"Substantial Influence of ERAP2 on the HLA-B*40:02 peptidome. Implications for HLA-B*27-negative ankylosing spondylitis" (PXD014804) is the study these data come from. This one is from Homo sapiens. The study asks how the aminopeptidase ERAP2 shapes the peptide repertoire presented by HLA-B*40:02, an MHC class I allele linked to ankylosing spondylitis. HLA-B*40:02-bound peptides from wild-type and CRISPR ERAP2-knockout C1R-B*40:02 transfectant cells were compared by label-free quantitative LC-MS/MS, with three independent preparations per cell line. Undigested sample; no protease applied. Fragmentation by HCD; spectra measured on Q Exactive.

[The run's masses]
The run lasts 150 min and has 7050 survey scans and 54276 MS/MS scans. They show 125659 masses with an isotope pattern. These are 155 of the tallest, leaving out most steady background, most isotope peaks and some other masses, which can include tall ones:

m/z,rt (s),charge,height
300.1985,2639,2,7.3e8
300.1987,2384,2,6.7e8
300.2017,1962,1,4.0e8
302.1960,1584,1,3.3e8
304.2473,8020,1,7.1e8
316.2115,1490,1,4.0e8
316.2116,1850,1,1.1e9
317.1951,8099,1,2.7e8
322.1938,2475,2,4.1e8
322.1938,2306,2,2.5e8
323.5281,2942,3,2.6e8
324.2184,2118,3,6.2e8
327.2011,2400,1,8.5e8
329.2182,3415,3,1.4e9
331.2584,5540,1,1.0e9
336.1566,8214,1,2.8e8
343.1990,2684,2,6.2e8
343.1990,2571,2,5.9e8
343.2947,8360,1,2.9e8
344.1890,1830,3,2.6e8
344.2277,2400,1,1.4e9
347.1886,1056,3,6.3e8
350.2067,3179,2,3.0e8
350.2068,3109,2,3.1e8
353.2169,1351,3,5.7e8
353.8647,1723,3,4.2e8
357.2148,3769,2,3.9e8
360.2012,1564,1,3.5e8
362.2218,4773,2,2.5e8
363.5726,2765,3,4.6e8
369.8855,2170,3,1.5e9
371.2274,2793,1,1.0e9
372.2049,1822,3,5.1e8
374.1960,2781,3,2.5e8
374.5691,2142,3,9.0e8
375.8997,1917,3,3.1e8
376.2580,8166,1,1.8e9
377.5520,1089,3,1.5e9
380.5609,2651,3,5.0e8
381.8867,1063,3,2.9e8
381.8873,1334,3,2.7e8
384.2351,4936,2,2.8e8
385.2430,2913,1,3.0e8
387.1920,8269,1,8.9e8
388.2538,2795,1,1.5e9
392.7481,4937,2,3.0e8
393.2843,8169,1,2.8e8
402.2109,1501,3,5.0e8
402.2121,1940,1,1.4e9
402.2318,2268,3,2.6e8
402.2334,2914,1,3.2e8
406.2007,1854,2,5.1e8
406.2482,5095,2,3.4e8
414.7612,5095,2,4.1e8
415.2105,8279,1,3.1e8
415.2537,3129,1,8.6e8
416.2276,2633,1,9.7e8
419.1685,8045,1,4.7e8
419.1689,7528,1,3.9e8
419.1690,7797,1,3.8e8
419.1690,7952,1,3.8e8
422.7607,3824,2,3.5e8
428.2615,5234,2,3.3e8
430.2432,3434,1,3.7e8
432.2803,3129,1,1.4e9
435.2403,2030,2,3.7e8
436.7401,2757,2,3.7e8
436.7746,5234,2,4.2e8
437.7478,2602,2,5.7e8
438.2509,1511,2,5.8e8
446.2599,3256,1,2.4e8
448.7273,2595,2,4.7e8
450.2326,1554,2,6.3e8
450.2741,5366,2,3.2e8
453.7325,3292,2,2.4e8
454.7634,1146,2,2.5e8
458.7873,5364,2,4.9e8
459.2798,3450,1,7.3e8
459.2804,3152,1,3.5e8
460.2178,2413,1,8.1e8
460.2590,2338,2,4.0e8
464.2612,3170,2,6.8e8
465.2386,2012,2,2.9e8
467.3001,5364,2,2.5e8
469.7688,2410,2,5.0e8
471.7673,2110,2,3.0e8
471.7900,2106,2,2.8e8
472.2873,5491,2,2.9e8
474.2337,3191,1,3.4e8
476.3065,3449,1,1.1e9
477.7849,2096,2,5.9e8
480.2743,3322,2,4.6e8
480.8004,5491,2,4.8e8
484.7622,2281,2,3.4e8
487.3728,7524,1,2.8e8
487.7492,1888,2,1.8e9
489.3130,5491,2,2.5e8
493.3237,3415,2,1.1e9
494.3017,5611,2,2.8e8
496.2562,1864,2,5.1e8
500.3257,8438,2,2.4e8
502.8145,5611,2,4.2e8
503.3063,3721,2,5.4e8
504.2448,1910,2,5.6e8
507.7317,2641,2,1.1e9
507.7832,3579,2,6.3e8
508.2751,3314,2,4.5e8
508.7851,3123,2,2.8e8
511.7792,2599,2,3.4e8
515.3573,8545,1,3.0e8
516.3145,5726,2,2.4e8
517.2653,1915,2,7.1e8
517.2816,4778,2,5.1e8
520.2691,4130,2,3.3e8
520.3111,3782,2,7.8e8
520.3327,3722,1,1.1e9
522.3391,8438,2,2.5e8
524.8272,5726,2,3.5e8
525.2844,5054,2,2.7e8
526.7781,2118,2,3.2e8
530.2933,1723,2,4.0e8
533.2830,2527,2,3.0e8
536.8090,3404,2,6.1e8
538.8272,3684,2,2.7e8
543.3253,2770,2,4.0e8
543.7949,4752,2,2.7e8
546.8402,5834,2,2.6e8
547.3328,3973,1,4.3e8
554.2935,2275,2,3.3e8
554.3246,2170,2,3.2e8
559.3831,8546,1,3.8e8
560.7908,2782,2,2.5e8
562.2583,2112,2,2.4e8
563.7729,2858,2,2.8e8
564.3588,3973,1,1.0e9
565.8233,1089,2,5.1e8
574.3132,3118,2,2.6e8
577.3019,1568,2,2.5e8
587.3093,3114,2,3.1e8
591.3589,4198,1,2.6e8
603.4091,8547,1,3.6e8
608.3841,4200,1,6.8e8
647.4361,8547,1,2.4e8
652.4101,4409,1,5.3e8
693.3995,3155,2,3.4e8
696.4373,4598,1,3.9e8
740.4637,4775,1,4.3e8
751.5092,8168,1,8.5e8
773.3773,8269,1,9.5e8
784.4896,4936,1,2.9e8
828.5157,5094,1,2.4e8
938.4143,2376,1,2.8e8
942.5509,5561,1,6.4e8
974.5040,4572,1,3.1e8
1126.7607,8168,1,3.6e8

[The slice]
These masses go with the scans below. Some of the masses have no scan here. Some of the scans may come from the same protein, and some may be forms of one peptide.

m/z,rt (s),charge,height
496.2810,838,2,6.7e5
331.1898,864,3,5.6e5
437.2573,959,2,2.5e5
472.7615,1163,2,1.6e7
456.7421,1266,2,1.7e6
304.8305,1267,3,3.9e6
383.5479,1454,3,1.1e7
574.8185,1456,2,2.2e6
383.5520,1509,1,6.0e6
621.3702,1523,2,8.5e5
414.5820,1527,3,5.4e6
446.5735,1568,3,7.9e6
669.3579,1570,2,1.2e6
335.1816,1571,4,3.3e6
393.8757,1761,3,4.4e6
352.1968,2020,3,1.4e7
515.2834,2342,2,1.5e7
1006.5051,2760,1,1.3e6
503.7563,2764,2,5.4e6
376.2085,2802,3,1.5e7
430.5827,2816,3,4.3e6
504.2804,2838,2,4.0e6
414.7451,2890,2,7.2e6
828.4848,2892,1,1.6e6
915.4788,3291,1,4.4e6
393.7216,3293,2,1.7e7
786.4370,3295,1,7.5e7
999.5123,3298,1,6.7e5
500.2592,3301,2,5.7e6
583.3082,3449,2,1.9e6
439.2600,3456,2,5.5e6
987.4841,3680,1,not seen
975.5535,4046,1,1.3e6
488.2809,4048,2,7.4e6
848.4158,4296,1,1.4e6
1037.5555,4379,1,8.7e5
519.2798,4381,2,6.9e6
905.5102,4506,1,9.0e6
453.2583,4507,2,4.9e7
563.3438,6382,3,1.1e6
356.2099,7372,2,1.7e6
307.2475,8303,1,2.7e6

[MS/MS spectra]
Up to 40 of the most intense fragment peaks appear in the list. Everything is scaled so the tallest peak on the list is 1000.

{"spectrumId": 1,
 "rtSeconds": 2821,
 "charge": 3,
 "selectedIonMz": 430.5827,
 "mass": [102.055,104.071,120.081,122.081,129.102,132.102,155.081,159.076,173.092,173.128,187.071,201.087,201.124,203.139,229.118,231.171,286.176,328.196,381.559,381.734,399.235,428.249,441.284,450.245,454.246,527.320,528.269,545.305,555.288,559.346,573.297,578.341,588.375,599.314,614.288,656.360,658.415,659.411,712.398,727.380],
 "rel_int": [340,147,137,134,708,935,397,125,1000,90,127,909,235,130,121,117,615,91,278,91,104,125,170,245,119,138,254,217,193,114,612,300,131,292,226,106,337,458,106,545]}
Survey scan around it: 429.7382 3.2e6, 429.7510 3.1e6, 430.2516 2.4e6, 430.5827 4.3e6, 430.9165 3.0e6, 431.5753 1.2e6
Marked peaks:
- y3 +QRF, 450.245
- y4 +K, 578.341
- y6++ +AL, 381.734
- b3 +REL, 399.235
- b5 +EA, 599.314
- b6 +L, 712.398
- imm(E), 102.055
- imm(F), 120.081
Best hit: RELEALKQRF
Est. probability: 90%

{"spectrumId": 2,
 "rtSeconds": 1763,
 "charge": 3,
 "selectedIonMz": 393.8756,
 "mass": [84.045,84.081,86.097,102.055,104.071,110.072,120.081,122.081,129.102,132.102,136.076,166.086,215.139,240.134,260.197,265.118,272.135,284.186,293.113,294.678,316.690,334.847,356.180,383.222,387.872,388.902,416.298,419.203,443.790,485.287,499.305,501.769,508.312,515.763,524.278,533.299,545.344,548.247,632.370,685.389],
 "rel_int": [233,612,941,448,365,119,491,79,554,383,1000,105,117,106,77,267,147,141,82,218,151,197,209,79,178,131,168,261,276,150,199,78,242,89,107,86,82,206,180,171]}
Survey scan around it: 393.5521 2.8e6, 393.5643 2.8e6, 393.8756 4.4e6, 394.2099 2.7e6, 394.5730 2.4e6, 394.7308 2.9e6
Marked peaks:
- y1 +L, 132.102
- y3 +KR, 416.298
- y4 +E, 545.344
- y5 +S, 632.370
- y5++, 316.690
- b2 +RD, 272.135
- b3 +F, 419.203
- b4 +E, 548.247
- prec-H2O+++, 387.872
- imm(E-H2O), 84.045
- imm(K-NH3), 84.081
- imm(L/I), 86.097
- imm(E), 102.055
- imm(F), 120.081
Best hit: RDFESEKRL
Est. probability: 99%

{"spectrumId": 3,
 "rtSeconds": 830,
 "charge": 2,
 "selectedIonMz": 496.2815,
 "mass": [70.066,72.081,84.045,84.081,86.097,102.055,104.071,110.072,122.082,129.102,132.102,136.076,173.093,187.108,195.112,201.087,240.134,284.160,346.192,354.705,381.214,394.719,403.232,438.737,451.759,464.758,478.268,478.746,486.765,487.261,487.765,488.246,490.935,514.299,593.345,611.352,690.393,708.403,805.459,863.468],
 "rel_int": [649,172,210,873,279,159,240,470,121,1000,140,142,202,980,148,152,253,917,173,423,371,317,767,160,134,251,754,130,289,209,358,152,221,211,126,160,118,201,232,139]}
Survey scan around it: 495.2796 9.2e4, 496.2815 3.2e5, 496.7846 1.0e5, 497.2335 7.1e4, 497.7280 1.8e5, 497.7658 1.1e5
Marked peaks:
- y2 +PA, 187.108
- y3 +P, 284.160
- y4 +P, 381.214
- y5 +P, 478.268
- y8 +EKQ, 863.468
- b4, 514.299
- b5 +P, 611.352
- b6 +P, 708.403
- b6++, 354.705
- b7 +P, 805.459
- b7++, 403.232
- b8++ +P, 451.759
- b2-H2O, 240.134
- b5-H2O, 593.345
- b6-H2O, 690.393
- b6-NH3++, 346.192
- b7-NH3++, 394.719
- prec-NH3++, 487.765
- internal PP, 195.112
- imm(P), 70.066
- imm(E-H2O), 84.045
- imm(K-NH3), 84.081
- imm(E), 102.055
Best hit: KEKQPPPPA
Est. probability: 99%

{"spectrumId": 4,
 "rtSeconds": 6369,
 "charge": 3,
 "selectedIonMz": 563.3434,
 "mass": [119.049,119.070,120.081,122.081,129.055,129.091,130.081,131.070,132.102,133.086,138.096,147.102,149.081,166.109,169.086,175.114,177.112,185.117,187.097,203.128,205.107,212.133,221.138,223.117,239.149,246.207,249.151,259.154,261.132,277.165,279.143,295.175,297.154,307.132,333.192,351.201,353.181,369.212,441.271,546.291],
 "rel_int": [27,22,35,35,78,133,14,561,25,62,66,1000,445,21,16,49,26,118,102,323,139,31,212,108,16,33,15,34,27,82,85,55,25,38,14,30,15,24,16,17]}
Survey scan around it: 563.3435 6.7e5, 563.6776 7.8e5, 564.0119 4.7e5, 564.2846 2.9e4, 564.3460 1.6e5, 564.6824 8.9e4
Marked peaks: -
Best hit: unassigned

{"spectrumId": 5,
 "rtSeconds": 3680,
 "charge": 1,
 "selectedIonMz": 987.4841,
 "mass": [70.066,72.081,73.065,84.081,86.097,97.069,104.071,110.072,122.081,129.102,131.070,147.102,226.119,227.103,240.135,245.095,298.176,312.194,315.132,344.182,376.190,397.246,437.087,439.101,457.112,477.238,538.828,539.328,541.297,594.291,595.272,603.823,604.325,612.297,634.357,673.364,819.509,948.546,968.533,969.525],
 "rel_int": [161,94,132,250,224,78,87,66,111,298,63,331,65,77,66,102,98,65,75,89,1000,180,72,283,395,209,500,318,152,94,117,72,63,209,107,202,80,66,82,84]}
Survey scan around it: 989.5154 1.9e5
Marked peaks:
- y3 +PM[+15.9949]L, 376.190
- y4 +T, 477.238
- y6 +PV, 673.364
- b3 +AEN, 315.132
- b6 +PVT, 612.297
- y3-CH4SO, 312.194
- b6-H2O, 594.291
- b6-NH3, 595.272
- internal PVT, 298.176
- imm(P), 70.066
- imm(V), 72.081
- imm(L/I), 86.097
Best hit: AENPVTPM[+15.9949]L
Est. probability: 90%

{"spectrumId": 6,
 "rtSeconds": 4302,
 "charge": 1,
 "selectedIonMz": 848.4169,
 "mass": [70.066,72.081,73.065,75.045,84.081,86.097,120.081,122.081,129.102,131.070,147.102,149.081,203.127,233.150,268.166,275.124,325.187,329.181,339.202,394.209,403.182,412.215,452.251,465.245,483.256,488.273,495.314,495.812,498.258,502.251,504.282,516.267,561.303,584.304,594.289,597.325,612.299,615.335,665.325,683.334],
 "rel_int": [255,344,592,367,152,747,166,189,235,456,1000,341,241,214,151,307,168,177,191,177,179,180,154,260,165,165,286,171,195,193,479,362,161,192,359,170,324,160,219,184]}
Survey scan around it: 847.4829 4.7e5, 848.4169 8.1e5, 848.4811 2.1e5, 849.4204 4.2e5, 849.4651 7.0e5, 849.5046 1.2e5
Marked peaks:
- y5, 504.282
- y6 +G, 561.303
- b7, 612.299
- b8 +A, 683.334
- b7-H2O, 594.289
- b8-H2O, 665.325
- a7, 584.304
- internal PGL, 268.166
- internal GPGL, 325.187
- internal PGLA, 339.202
- imm(P), 70.066
- imm(L/I), 86.097
- imm(F), 120.081
Best hit: AESGPGLAF
Est. probability: 95%

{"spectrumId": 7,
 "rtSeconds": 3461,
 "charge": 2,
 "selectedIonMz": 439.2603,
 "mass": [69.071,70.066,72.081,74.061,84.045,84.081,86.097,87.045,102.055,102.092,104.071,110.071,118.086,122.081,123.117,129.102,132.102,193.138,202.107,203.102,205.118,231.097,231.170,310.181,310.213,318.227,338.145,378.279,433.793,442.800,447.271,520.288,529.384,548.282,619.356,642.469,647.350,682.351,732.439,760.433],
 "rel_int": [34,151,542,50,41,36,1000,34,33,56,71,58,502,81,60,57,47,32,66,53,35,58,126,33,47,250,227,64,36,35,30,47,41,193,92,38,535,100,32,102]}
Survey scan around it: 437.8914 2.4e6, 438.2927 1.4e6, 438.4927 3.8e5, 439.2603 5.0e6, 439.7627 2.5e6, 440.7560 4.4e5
Marked peaks:
- y1 +V, 118.086
- y2 +I, 231.170
- b3 +AEH, 338.145
- b5 +PI, 548.282
- b6 +V, 647.350
- b7 +I, 760.433
- a5, 520.288
- a6, 619.356
- a7, 732.439
- internal PIV, 310.213
- internal HPIV, 447.271
- imm(P), 70.066
- imm(V), 72.081
- imm(E-H2O), 84.045
- imm(L/I), 86.097
- imm(E), 102.055
- imm(H), 110.071
Best hit: AEHPIVIV
Est. probability: 75%

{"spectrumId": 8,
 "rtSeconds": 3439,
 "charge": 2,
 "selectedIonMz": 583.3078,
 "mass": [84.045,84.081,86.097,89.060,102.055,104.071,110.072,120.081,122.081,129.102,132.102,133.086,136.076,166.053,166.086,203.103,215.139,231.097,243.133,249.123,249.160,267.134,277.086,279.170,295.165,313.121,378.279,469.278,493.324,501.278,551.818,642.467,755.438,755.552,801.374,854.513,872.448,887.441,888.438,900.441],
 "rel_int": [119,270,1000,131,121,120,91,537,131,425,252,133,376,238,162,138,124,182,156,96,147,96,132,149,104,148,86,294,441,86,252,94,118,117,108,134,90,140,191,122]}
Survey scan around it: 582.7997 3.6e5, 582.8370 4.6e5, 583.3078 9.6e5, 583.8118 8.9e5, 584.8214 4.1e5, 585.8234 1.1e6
Marked peaks:
- y1 +L, 132.102
- y2 +F, 279.170
- b2 +LE, 243.133
- b8, 887.441
- a2, 215.139
- imm(E-H2O), 84.045
- imm(K-NH3), 84.081
- imm(L/I), 86.097
- imm(E), 102.055
- imm(F), 120.081
Best hit: LEKEAQTSFL
Est. probability: 60%

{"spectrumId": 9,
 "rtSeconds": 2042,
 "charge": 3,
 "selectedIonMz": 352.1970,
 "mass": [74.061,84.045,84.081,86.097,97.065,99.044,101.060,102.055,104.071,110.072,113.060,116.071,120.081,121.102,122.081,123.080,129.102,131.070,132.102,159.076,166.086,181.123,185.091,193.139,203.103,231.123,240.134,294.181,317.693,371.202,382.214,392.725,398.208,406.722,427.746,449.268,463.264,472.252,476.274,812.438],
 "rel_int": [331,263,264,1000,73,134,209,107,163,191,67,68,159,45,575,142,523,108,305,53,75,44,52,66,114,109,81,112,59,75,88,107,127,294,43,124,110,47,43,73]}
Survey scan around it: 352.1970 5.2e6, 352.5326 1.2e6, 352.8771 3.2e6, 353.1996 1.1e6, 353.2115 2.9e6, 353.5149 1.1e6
Marked peaks:
- y1 +F, 166.086
- y2 +K, 294.181
- a1, 74.061
- a2, 203.103
- imm(E-H2O), 84.045
- imm(K-NH3), 84.081
- imm(E), 102.055
- imm(F), 120.081
Best hit: TEKTTTVKF
Est. probability: 90%

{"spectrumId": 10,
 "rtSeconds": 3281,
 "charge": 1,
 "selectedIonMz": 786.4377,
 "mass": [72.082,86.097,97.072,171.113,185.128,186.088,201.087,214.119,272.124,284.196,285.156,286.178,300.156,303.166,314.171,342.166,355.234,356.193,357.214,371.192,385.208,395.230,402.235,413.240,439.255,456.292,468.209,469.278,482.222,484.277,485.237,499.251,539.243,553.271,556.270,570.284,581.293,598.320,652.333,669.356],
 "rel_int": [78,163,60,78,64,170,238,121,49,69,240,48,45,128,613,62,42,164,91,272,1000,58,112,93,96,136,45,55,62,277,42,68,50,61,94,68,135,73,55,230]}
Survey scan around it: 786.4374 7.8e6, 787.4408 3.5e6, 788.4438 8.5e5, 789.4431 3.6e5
Marked peaks:
- y3 +NAV, 303.166
- y4 +V, 402.235
- b2 +AE, 201.087
- b3 +I, 314.171
- b4 +A, 385.208
- b5 +V, 484.277
- b6 +N, 598.320
- b7 +A, 669.356
- y2-H2O, 171.113
- y3-H2O, 285.156
- b6-NH3, 581.293
- b7-NH3, 652.333
- a3, 286.178
- a4, 357.214
- internal IA, 185.128
- internal NA, 186.088
- internal VN, 214.119
- internal IAV, 284.196
- internal AVNA, 356.193
- internal EIAV, 413.240
- imm(V), 72.082
- imm(L/I), 86.097
Best hit: AEIAVNAV
Est. probability: 99%

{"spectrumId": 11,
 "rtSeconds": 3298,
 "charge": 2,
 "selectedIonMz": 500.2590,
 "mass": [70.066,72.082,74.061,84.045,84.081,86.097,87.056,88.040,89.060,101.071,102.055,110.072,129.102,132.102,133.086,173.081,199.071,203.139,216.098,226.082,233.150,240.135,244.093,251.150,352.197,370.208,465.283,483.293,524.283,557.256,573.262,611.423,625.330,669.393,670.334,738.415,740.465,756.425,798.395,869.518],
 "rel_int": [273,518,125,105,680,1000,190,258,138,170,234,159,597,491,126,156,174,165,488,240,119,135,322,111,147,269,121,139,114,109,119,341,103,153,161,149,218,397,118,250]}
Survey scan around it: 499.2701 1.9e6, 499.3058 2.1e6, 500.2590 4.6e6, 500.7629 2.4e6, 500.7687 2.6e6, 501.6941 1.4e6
Marked peaks:
- y1 +L, 132.102
- y2 +T, 233.150
- y3 +H, 370.208
- y4 +L, 483.293
- y6 +SV, 669.393
- y7 +S, 756.425
- b2 +NE, 244.093
- y3-H2O, 352.197
- y4-H2O, 465.283
- y7-H2O, 738.415
- b2-H2O, 226.082
- a1, 87.056
- a2, 216.098
- internal LH, 251.150
- imm(V), 72.082
- imm(T), 74.061
- imm(E-H2O), 84.045
- imm(L/I), 86.097
- imm(E), 102.055
- imm(H), 110.072
Best hit: NESSVLHTL
Est. probability: 99%

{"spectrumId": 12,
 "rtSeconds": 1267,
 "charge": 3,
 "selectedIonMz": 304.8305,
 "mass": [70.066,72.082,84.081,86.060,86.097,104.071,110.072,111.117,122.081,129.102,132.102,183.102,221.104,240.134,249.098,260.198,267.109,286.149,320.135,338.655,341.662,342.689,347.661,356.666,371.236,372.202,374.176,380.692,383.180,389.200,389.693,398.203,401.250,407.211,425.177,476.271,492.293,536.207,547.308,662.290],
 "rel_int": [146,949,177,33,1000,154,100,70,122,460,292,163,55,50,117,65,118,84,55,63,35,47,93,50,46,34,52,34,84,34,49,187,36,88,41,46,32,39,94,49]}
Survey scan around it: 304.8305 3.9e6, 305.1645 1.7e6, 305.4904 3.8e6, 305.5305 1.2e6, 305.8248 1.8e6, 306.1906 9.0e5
Marked peaks:
- y1 +L, 132.102
- y2 +K, 260.198
- y4 +SE, 476.271
- y5 +A, 547.308
- y6++ +H, 342.689
- y7++ +E, 407.211
- y3-H2O, 371.236
- y7-H2O++, 398.203
- internal EH-H2O, 249.098
- internal EH, 267.109
- internal EHAS, 425.177
- imm(V), 72.082
- imm(K-NH3), 84.081
- imm(L/I), 86.097
- imm(H), 110.072
Best hit: VEHASEKL
Est. probability: 99%

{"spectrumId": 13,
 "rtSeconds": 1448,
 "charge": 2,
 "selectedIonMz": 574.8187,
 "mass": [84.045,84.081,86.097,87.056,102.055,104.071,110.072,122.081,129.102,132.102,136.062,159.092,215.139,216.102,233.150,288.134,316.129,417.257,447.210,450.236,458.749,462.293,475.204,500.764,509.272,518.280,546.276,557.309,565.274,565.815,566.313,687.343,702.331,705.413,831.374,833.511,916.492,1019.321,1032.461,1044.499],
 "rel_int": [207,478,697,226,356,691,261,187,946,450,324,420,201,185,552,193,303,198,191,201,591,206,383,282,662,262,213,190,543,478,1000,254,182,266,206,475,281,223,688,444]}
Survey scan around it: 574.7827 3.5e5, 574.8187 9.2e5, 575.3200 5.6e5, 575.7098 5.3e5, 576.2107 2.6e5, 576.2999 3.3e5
Marked peaks:
- y1 +L, 132.102
- y2 +T, 233.150
- y4 +TK, 462.293
- y6 +KD, 705.413
- y7 +K, 833.511
- y7++, 417.257
- b2 +WE, 316.129
- b5 +KKD, 687.343
- b7 +TK, 916.492
- b7++, 458.749
- b8++ +T, 509.272
- y2-H2O, 215.139
- b7-NH3++, 450.236
- b8-NH3++, 500.764
- a2, 288.134
- prec-H2O++, 565.815
- prec-NH3++, 566.313
- imm(E-H2O), 84.045
- imm(K-NH3), 84.081
- imm(L/I), 86.097
- imm(E), 102.055
- imm(W), 159.092
Best hit: WEKKDTKTL
Est. probability: 99%

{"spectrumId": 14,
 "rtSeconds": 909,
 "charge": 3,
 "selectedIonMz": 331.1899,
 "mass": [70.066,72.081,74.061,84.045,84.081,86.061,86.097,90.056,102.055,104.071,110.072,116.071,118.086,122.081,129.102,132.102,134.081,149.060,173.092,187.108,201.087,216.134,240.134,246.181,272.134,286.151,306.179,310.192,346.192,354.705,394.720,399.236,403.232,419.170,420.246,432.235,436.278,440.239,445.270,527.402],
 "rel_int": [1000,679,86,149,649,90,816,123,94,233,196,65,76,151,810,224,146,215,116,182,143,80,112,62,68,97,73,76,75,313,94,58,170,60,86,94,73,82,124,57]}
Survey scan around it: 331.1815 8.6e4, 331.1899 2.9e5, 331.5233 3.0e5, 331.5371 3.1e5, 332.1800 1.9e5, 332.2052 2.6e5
The same neutral mass as scan 3, in a different charge state. The peaks in common include that scan's b6++, b7++ and y2.
Marked peaks:
- y1 +A, 90.056
- y2 +P, 187.108
- y8++, 432.235
- b5++, 306.179
- b6++ +P, 354.705
- b7++ +P, 403.232
- b2-H2O, 240.134
- b6-NH3++, 346.192
- b7-NH3++, 394.720
- imm(P), 70.066
- imm(E-H2O), 84.045
- imm(K-NH3), 84.081
- imm(E), 102.055
Best hit: KEKQPPPPA
Est. probability: 99%

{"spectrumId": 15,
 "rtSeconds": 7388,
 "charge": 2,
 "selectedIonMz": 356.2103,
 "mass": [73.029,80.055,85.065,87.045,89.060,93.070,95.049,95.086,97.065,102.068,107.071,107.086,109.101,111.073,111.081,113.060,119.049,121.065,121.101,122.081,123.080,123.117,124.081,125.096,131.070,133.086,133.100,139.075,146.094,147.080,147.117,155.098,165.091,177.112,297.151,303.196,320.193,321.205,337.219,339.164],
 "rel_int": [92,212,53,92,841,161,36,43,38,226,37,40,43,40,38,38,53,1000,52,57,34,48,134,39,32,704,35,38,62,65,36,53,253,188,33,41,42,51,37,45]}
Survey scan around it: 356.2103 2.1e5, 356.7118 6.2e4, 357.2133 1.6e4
Marked peaks: -
Best hit: none found

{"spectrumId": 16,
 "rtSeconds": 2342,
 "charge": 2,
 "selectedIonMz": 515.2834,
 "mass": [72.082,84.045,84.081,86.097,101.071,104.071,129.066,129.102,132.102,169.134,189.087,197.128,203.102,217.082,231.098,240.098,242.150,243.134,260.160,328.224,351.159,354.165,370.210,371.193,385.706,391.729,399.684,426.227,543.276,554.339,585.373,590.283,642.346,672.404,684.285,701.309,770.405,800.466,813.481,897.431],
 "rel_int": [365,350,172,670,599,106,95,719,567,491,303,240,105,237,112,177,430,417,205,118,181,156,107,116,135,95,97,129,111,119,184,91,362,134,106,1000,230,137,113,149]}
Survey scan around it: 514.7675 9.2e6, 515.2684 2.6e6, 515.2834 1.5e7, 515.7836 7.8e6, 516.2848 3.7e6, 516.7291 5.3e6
Marked peaks:
- y1 +L, 132.102
- y2 +Q, 260.160
- y7, 813.481
- b2 +SE, 217.082
- b5 +KPT, 543.276
- b6 +V, 642.346
- b7 +Q, 770.405
- b7++, 385.706
- y2-H2O, 242.150
- y2-NH3, 243.134
- y3-H2O, 370.210
- y3-NH3, 371.193
- a2, 189.087
- imm(V), 72.082
- imm(E-H2O), 84.045
- imm(K-NH3), 84.081
- imm(L/I), 86.097
- imm(Q), 101.071
Best hit: SEKPTVQQL
Est. probability: 95%

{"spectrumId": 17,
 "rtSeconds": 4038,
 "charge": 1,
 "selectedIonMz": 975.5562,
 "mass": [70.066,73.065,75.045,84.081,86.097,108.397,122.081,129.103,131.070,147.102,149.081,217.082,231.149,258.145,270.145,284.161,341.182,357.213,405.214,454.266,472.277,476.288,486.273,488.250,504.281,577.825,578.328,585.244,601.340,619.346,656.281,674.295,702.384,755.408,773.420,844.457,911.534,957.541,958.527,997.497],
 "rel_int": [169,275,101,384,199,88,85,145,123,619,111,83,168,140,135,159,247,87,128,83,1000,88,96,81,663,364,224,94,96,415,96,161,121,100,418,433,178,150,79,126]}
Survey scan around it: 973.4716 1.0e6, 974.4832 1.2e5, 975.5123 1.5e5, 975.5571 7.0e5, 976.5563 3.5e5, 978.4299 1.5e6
Marked peaks:
- y5, 472.277
- y6 +F, 619.346
- b2 +KE, 258.145
- b3 +V, 357.213
- b4 +F, 504.281
- b5 +P, 601.340
- b6 +T, 702.384
- b7 +A, 773.420
- b8 +A, 844.457
- y5-H2O, 454.266
- b4-H2O, 486.273
- b7-H2O, 755.408
- a4, 476.288
- prec-H2O, 957.541
- prec-NH3, 958.527
- internal PTA, 270.145
- internal PTAA, 341.182
- imm(P), 70.066
- imm(K-NH3), 84.081
- imm(L/I), 86.097
Best hit: KEVFPTAAL
Est. probability: 99%

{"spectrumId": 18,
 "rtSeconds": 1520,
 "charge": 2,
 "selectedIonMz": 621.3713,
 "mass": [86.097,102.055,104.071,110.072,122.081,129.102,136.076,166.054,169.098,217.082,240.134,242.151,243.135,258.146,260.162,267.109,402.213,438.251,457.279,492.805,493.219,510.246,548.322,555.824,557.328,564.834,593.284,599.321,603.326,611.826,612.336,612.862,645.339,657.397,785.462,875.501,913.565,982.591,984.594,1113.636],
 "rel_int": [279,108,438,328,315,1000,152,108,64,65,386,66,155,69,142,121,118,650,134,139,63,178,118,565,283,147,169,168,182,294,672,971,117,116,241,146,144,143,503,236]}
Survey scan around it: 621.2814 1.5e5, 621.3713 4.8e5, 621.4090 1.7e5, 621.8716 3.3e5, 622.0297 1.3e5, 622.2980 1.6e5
Marked peaks:
- y2 +QL, 260.162
- y5 +RLQ, 657.397
- y6 +Q, 785.462
- y7 +K, 913.565
- y8 +A, 984.594
- y8++, 492.805
- y9 +E, 1113.636
- y9++, 557.328
- b2 +KE, 258.146
- b4 +AK, 457.279
- b8, 982.591
- b9++ +Q, 555.824
- y2-H2O, 242.151
- y2-NH3, 243.135
- y9-H2O++, 548.322
- b2-H2O, 240.134
- prec-NH3++, 612.862
- imm(L/I), 86.097
- imm(E), 102.055
Best hit: KEAKQRLQQL
Est. probability: 99%

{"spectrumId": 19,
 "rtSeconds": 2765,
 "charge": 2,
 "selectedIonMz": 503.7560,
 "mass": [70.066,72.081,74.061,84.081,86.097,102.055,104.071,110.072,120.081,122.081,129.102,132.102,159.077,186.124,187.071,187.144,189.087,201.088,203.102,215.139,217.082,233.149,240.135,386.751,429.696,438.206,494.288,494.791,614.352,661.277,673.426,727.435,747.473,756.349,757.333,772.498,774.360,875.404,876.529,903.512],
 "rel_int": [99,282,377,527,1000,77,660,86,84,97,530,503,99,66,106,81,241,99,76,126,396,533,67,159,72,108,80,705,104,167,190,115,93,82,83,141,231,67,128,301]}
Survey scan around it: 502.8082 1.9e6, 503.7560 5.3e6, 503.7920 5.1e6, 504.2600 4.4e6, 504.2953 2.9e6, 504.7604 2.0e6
Marked peaks:
- y1 +L, 132.102
- y2 +T, 233.149
- b6, 661.277
- b7 +L, 774.360
- b8 +T, 875.404
- b8++, 438.206
- y2-H2O, 215.139
- b2-H2O, 240.135
- b7-H2O, 756.349
- b7-NH3, 757.333
- b8-NH3++, 429.696
- imm(T), 74.061
- imm(K-NH3), 84.081
- imm(L/I), 86.097
- imm(E), 102.055
Best hit: KEDSNSLTL
Est. probability: 90%

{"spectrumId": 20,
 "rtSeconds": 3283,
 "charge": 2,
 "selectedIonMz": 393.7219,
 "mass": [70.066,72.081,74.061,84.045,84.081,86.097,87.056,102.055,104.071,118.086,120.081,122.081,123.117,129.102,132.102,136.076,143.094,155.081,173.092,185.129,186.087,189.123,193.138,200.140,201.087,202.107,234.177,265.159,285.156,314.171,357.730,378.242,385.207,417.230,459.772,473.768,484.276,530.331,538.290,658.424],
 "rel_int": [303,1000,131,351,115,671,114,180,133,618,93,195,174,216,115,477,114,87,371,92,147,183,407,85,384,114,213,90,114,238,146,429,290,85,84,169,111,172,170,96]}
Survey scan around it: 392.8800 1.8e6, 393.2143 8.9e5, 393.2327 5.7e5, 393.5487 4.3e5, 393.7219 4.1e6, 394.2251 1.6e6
The same neutral mass as scan 10, in a different charge state and at about the same time. The peaks in common include scan 10's b2, b3, b4 and b5.
Marked peaks:
- y1 +V, 118.086
- y2 +A, 189.123
- b2 +AE, 201.087
- b3 +I, 314.171
- b4 +A, 385.207
- b5 +V, 484.276
- y3-H2O, 285.156
- a2, 173.092
- internal IA, 185.129
- internal NA, 186.087
- imm(V), 72.081
- imm(E-H2O), 84.045
- imm(L/I), 86.097
- imm(N), 87.056
- imm(E), 102.055
Best hit: AEIAVNAV
Est. probability: 99%

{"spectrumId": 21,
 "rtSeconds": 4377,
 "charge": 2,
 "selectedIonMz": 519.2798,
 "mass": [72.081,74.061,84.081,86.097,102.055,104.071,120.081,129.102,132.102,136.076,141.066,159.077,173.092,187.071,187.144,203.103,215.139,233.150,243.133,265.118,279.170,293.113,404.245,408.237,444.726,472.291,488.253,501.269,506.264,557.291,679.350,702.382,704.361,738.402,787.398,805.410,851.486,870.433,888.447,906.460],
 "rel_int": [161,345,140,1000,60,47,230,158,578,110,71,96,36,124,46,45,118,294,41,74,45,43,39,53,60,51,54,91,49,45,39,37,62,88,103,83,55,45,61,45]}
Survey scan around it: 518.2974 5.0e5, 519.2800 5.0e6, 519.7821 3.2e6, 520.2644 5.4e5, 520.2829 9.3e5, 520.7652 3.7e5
Marked peaks:
- y1 +L, 132.102
- y2 +T, 233.150
- y6, 738.402
- y7 +I, 851.486
- b2 +AD, 187.071
- b5 +IKE, 557.291
- b6 +F, 704.361
- b7 +T, 805.410
- b8 +T, 906.460
- y2-H2O, 215.139
- b7-H2O, 787.398
- b8-H2O, 888.447
- b8-H2O++, 444.726
- a2, 159.077
- internal TT, 203.103
- internal KEFT, 506.264
- imm(T), 74.061
- imm(K-NH3), 84.081
- imm(L/I), 86.097
- imm(E), 102.055
- imm(F), 120.081
Best hit: ADIKEFTTL
Est. probability: 99%

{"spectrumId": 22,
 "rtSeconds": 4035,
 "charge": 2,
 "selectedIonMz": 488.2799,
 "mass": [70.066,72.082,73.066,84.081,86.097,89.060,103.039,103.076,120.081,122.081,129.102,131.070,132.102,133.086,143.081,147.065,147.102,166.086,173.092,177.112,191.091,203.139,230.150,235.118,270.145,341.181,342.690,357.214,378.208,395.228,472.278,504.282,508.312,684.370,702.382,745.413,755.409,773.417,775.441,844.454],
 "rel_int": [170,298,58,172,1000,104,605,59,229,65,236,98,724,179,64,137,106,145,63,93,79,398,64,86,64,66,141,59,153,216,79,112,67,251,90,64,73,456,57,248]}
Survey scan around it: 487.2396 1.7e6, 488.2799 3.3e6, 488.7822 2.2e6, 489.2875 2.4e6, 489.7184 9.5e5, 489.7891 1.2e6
The same neutral mass as scan 17, in a different charge state and at about the same time. The peaks in common include that scan's b3, b4, b6, b7, b8 and y5.
Marked peaks:
- y1 +L, 132.102
- y2 +A, 203.139
- y5 +PTA, 472.278
- b3 +KEV, 357.214
- b4 +F, 504.282
- b6 +PT, 702.382
- b7 +A, 773.417
- b8 +A, 844.454
- b6-H2O, 684.370
- b6-H2O++, 342.690
- b7-H2O, 755.409
- b7-H2O++, 378.208
- a2, 230.150
- internal AA, 143.081
- internal TA, 173.092
- internal PTA, 270.145
- internal PTAA, 341.181
- imm(P), 70.066
- imm(V), 72.082
- imm(K-NH3), 84.081
- imm(L/I), 86.097
- imm(F), 120.081
Best hit: KEVFPTAAL
Est. probability: 99%

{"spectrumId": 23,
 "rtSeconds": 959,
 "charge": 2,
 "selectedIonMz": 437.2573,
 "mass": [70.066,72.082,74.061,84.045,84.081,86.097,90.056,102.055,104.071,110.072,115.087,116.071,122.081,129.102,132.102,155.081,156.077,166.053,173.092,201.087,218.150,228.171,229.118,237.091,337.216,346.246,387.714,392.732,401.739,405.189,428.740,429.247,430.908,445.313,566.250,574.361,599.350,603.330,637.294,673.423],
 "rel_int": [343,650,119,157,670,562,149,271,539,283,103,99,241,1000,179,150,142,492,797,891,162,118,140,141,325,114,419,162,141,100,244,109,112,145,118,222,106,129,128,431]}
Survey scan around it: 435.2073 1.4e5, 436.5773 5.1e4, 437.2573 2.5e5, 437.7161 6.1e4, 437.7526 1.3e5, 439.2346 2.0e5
Marked peaks:
- y1 +A, 90.056
- y2 +K, 218.150
- y3 +K, 346.246
- y4 +V, 445.313
- y5 +E, 574.361
- y6 +V, 673.423
- y6++, 337.216
- y7++ +E, 401.739
- b2 +AE, 201.087
- b7++, 392.732
- a2, 173.092
- prec-NH3++, 428.740
- imm(V), 72.082
- imm(E-H2O), 84.045
- imm(K-NH3), 84.081
- imm(E), 102.055
Best hit: AEVEVKKA
Est. probability: 99%

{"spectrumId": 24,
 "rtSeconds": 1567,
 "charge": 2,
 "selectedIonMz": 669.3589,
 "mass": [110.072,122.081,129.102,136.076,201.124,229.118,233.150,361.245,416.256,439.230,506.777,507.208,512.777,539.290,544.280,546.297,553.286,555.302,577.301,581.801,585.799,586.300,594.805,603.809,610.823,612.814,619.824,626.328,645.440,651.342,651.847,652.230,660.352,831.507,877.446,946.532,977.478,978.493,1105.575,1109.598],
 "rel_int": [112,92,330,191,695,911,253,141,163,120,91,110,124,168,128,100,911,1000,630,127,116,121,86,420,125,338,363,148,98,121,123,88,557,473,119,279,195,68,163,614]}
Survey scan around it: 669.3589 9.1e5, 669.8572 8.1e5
Marked peaks:
- y2 +TL, 233.150
- y3 +K, 361.245
- y5 +RK, 645.440
- y7 +GE, 831.507
- y7++, 416.256
- y8 +D, 946.532
- y9 +Y, 1109.598
- y9++, 555.302
- y10++ +E, 619.824
- b2 +VE, 229.118
- b4 +YD, 507.208
- b8, 977.478
- b9 +K, 1105.575
- b9++, 553.286
- b10++ +T, 603.809
- y9-H2O++, 546.297
- y10-H2O++, 610.823
- b9-H2O++, 544.280
- b10-H2O++, 594.805
- a2, 201.124
- prec-H2O++, 660.352
- imm(Y), 136.076
Best hit: VEYDGERKKTL
Est. probability: 99%

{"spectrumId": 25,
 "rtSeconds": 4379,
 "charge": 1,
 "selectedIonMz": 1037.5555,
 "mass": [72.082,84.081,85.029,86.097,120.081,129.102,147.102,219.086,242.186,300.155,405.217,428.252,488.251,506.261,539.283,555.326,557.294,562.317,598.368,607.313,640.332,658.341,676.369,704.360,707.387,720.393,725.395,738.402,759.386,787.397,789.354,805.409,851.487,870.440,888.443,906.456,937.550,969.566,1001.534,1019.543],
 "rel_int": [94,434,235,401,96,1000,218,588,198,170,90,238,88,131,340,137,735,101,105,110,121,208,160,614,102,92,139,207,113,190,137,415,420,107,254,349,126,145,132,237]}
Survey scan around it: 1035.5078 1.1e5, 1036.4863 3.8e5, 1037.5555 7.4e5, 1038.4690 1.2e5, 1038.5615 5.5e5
The same neutral mass as scan 21, in a different charge state and at about the same time. The peaks in common include scan 21's b5, b6, b7, b8, y6 and y7.
Marked peaks:
- y6, 738.402
- y7 +I, 851.487
- b3 +ADI, 300.155
- b4 +K, 428.252
- b5 +E, 557.294
- b6 +F, 704.360
- b7 +T, 805.409
- b8 +T, 906.456
- y6-H2O, 720.393
- b5-H2O, 539.283
- b7-H2O, 787.397
- b8-H2O, 888.443
- a6, 676.369
- prec-H2O, 1019.543
- internal IK, 242.186
- internal KEFT, 506.261
- imm(K-NH3), 84.081
- imm(L/I), 86.097
- imm(F), 120.081
Best hit: ADIKEFTTL
Est. probability: 99%

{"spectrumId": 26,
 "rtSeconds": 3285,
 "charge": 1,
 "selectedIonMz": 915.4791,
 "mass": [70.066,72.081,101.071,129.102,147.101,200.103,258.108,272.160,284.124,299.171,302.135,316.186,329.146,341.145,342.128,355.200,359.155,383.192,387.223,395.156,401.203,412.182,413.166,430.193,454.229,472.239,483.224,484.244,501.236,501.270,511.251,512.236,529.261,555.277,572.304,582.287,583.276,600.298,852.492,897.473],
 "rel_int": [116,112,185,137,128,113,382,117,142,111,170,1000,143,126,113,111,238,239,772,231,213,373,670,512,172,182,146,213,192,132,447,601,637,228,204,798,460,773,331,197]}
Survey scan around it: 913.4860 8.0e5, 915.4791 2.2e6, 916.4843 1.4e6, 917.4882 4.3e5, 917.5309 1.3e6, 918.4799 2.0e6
Marked peaks:
- y3 +PSL, 316.186
- y4 +A, 387.223
- b2 +QE, 258.108
- b3 +T, 359.155
- b4 +A, 430.193
- b5 +V, 529.261
- b6 +A, 600.298
- b4-H2O, 412.182
- b4-NH3, 413.166
- b5-H2O, 511.251
- b5-NH3, 512.236
- b6-H2O, 582.287
- b6-NH3, 583.276
- a1, 101.071
- a6, 572.304
- prec-H2O, 897.473
- internal TAV, 272.160
- internal ETA-H2O, 284.124
- internal ETA, 302.135
- internal VAPS, 355.200
- internal ETAV, 401.203
- imm(P), 70.066
- imm(V), 72.081
Best hit: QETAVAPSL
Est. probability: 99%

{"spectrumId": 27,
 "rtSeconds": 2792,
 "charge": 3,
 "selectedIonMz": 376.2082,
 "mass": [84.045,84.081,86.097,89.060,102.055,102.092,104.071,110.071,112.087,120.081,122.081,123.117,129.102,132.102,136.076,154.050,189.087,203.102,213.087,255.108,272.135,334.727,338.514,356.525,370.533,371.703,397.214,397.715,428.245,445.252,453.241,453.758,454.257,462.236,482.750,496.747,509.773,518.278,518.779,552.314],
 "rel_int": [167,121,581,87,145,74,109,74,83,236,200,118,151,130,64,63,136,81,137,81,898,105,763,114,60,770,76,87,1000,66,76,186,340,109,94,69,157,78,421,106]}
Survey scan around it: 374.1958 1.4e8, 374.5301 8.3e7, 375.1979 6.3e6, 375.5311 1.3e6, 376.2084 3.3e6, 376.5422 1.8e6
Marked peaks:
- y1 +L, 132.102
- y4 +TYR, 552.314
- y6++ +FR, 428.245
- b2 +RD, 272.135
- b2-NH3, 255.108
- prec-NH3+++, 370.533
- imm(L/I), 86.097
- imm(R-NH3), 112.087
- imm(F), 120.081
- imm(Y), 136.076
Best hit: RDFRTYRL
Est. probability: 90%

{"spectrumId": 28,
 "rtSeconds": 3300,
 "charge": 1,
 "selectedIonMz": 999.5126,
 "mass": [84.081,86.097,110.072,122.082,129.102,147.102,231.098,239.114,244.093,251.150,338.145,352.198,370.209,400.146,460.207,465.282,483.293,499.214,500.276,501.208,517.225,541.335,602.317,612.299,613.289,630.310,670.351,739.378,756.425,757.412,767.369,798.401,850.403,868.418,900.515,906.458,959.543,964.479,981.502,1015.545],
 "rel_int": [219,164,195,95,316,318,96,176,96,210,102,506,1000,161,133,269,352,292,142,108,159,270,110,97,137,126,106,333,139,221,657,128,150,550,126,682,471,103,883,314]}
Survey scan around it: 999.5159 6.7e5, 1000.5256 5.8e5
The same neutral mass as scan 11, at another charge and at about the same time. Shared peaks include scan 11's b2, y3, y4 and y7.
Marked peaks:
- y3 +HTL, 370.209
- y4 +L, 483.293
- y7 +SSV, 756.425
- b2 +NE, 244.093
- b5 +SSV, 517.225
- b6 +L, 630.310
- b7 +H, 767.369
- b8 +T, 868.418
- y3-H2O, 352.198
- y4-H2O, 465.282
- b4-H2O, 400.146
- b5-H2O, 499.214
- b6-H2O, 612.299
- b6-NH3, 613.289
- b8-H2O, 850.403
- a6, 602.317
- a7, 739.378
- prec-H2O, 981.502
- internal HT, 239.114
- internal LH, 251.150
- imm(L/I), 86.097
- imm(H), 110.072
Best hit: NESSVLHTL
Est. probability: 99%

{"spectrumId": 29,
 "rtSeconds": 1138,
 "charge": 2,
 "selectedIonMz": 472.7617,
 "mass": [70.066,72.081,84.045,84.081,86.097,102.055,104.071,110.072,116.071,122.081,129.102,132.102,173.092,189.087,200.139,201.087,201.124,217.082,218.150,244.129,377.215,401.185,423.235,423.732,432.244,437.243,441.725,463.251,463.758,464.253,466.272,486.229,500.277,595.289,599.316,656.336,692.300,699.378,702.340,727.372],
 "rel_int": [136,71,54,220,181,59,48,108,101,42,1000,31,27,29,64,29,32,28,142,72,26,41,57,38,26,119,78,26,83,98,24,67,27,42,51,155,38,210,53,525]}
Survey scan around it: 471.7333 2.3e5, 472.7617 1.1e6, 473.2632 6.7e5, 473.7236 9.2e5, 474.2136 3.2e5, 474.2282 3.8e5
Marked peaks:
- y2 +AK, 218.150
- y7++, 437.243
- b2 +AE, 201.087
- b4 +RE, 486.229
- b5 +L, 599.316
- b6 +Q, 727.372
- y1-H2O, 129.102
- y2-H2O, 200.139
- y2-NH3, 201.124
- a2, 173.092
- a6, 699.378
- prec-H2O++, 463.758
- prec-NH3++, 464.253
- imm(E-H2O), 84.045
- imm(K-NH3), 84.081
- imm(L/I), 86.097
- imm(E), 102.055
Best hit: AERELQAK
Est. probability: 45%
Could also be: REAELGAKA (confidence 40%)

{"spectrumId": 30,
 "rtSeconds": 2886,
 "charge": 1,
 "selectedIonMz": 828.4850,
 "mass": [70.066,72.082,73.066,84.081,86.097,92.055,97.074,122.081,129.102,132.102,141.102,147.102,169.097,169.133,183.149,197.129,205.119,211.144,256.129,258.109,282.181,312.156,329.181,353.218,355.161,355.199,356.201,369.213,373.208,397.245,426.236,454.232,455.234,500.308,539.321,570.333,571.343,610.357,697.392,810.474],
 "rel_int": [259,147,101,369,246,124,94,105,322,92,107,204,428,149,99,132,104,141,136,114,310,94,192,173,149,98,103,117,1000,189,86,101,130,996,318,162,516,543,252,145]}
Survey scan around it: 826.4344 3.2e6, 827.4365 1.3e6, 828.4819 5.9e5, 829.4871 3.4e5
Marked peaks:
- y1 +L, 132.102
- y5, 500.308
- y6 +A, 571.343
- b3 +KEA, 329.181
- b4 +P, 426.236
- b5 +I, 539.321
- b6 +A, 610.357
- b7 +S, 697.392
- prec-H2O, 810.474
- internal API, 282.181
- internal APIA, 353.218
- internal PIAS, 369.213
- imm(P), 70.066
- imm(K-NH3), 84.081
- imm(L/I), 86.097
Best hit: KEAPIASL
Est. probability: 98%

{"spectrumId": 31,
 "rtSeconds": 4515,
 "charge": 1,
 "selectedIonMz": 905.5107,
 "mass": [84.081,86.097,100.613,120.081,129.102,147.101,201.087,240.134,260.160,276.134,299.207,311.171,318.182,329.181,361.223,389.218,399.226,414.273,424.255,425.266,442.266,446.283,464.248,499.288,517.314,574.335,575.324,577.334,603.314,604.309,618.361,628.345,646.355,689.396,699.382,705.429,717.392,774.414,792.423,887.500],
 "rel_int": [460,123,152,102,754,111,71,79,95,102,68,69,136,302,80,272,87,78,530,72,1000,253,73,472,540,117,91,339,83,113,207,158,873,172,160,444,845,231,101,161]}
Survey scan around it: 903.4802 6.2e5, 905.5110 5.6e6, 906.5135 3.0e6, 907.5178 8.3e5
Marked peaks:
- y3 +AGL, 260.160
- y5 +GF, 464.248
- y6 +L, 577.334
- y7 +K, 705.429
- b2 +AE, 201.087
- b3 +K, 329.181
- b4 +L, 442.266
- b5 +G, 499.288
- b6 +F, 646.355
- b7 +A, 717.392
- b8 +G, 774.414
- y4-H2O, 389.218
- b4-H2O, 424.255
- b6-H2O, 628.345
- b7-H2O, 699.382
- a4, 414.273
- a6, 618.361
- a7, 689.396
- prec-H2O, 887.500
- internal GFA, 276.134
- internal KLG, 299.207
- internal LGF, 318.182
- imm(K-NH3), 84.081
- imm(L/I), 86.097
- imm(F), 120.081
Best hit: AEKLGFAGL
Est. probability: 99%

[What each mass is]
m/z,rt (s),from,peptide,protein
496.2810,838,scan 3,KEKQPPPPA,IRF2BP2
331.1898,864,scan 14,KEKQPPPPA,IRF2BP2
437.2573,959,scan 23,AEVEVKKA,VPS13A
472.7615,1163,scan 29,AERELQAK (only a guess),-
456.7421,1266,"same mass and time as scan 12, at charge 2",VEHASEKL,MFN2
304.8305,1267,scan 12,VEHASEKL,MFN2
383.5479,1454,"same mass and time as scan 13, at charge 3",WEKKDTKTL,VPS13A
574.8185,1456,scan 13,WEKKDTKTL,VPS13A
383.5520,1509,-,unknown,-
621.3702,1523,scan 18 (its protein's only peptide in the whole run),KEAKQRLQQL,TOMM7 (rests on one peptide)
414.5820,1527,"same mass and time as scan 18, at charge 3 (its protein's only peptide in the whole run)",KEAKQRLQQL,TOMM7 (rests on one peptide)
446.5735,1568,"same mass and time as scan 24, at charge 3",VEYDGERKKTL,PLK1
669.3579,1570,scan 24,VEYDGERKKTL,PLK1
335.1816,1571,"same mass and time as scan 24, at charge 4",VEYDGERKKTL,PLK1
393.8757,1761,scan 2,RDFESEKRL,MYO18A
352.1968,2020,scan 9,TEKTTTVKF,PDCD5
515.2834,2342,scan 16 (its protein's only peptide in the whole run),SEKPTVQQL,PLAA (rests on one peptide)
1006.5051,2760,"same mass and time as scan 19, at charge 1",KEDSNSLTL,RABEPK
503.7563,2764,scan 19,KEDSNSLTL,RABEPK
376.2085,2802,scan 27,RDFRTYRL,PLK1
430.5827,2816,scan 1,RELEALKQRF,CLSPN
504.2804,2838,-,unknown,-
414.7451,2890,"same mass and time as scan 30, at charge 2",KEAPIASL,KDM4B
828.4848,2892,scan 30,KEAPIASL,KDM4B
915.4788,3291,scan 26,QETAVAPSL,MAPRE1
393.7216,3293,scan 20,AEIAVNAV,CCT5
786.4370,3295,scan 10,AEIAVNAV,CCT5
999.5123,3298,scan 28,NESSVLHTL,MYO18A
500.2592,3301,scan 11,NESSVLHTL,MYO18A
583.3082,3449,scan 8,LEKEAQTSFL (uncertain),"DDX1, if the peptide is right"
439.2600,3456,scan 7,AEHPIVIV (uncertain),-
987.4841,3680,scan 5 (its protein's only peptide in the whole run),AENPVTPM[+15.9949]L,NDUFAF7 (rests on one peptide)
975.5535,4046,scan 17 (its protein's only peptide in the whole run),KEVFPTAAL,PUDP (rests on one peptide)
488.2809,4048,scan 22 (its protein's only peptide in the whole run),KEVFPTAAL,PUDP (rests on one peptide)
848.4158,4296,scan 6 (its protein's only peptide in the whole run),AESGPGLAF,SLC6A11 (or a close relative) (rests on one peptide)
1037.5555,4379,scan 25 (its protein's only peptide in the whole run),ADIKEFTTL,SKA1 (rests on one peptide)
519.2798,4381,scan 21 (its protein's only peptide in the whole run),ADIKEFTTL,SKA1 (rests on one peptide)
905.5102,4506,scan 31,AEKLGFAGL,CCT5
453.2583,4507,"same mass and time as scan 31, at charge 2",AEKLGFAGL,CCT5
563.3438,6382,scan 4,unknown,-
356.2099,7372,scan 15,unknown,-
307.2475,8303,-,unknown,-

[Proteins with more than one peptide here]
- Scans 2, 11 and 28: 2 peptides of Unconventional myosin-XVIIIa (MYO18A, Q92614). These scans cover residues 417-425 and 1646-1654 of its 2054 residues.
- Scans 10, 20 and 31: 2 peptides of T-complex protein 1 subunit epsilon (CCT5, P48643). These scans cover residues 186-193 and 350-358 of its 541 residues.
- Scans 13 and 23: 2 peptides of Intermembrane lipid transfer protein VPS13A (VPS13A, Q96RL7). These scans cover residues 405-412 and 1687-1695 of its 3174 residues.
- Scans 24 and 27: 2 peptides of Serine/threonine-protein kinase PLK1 (PLK1, P53350). These scans cover residues 201-211 and 557-564 of its 603 residues.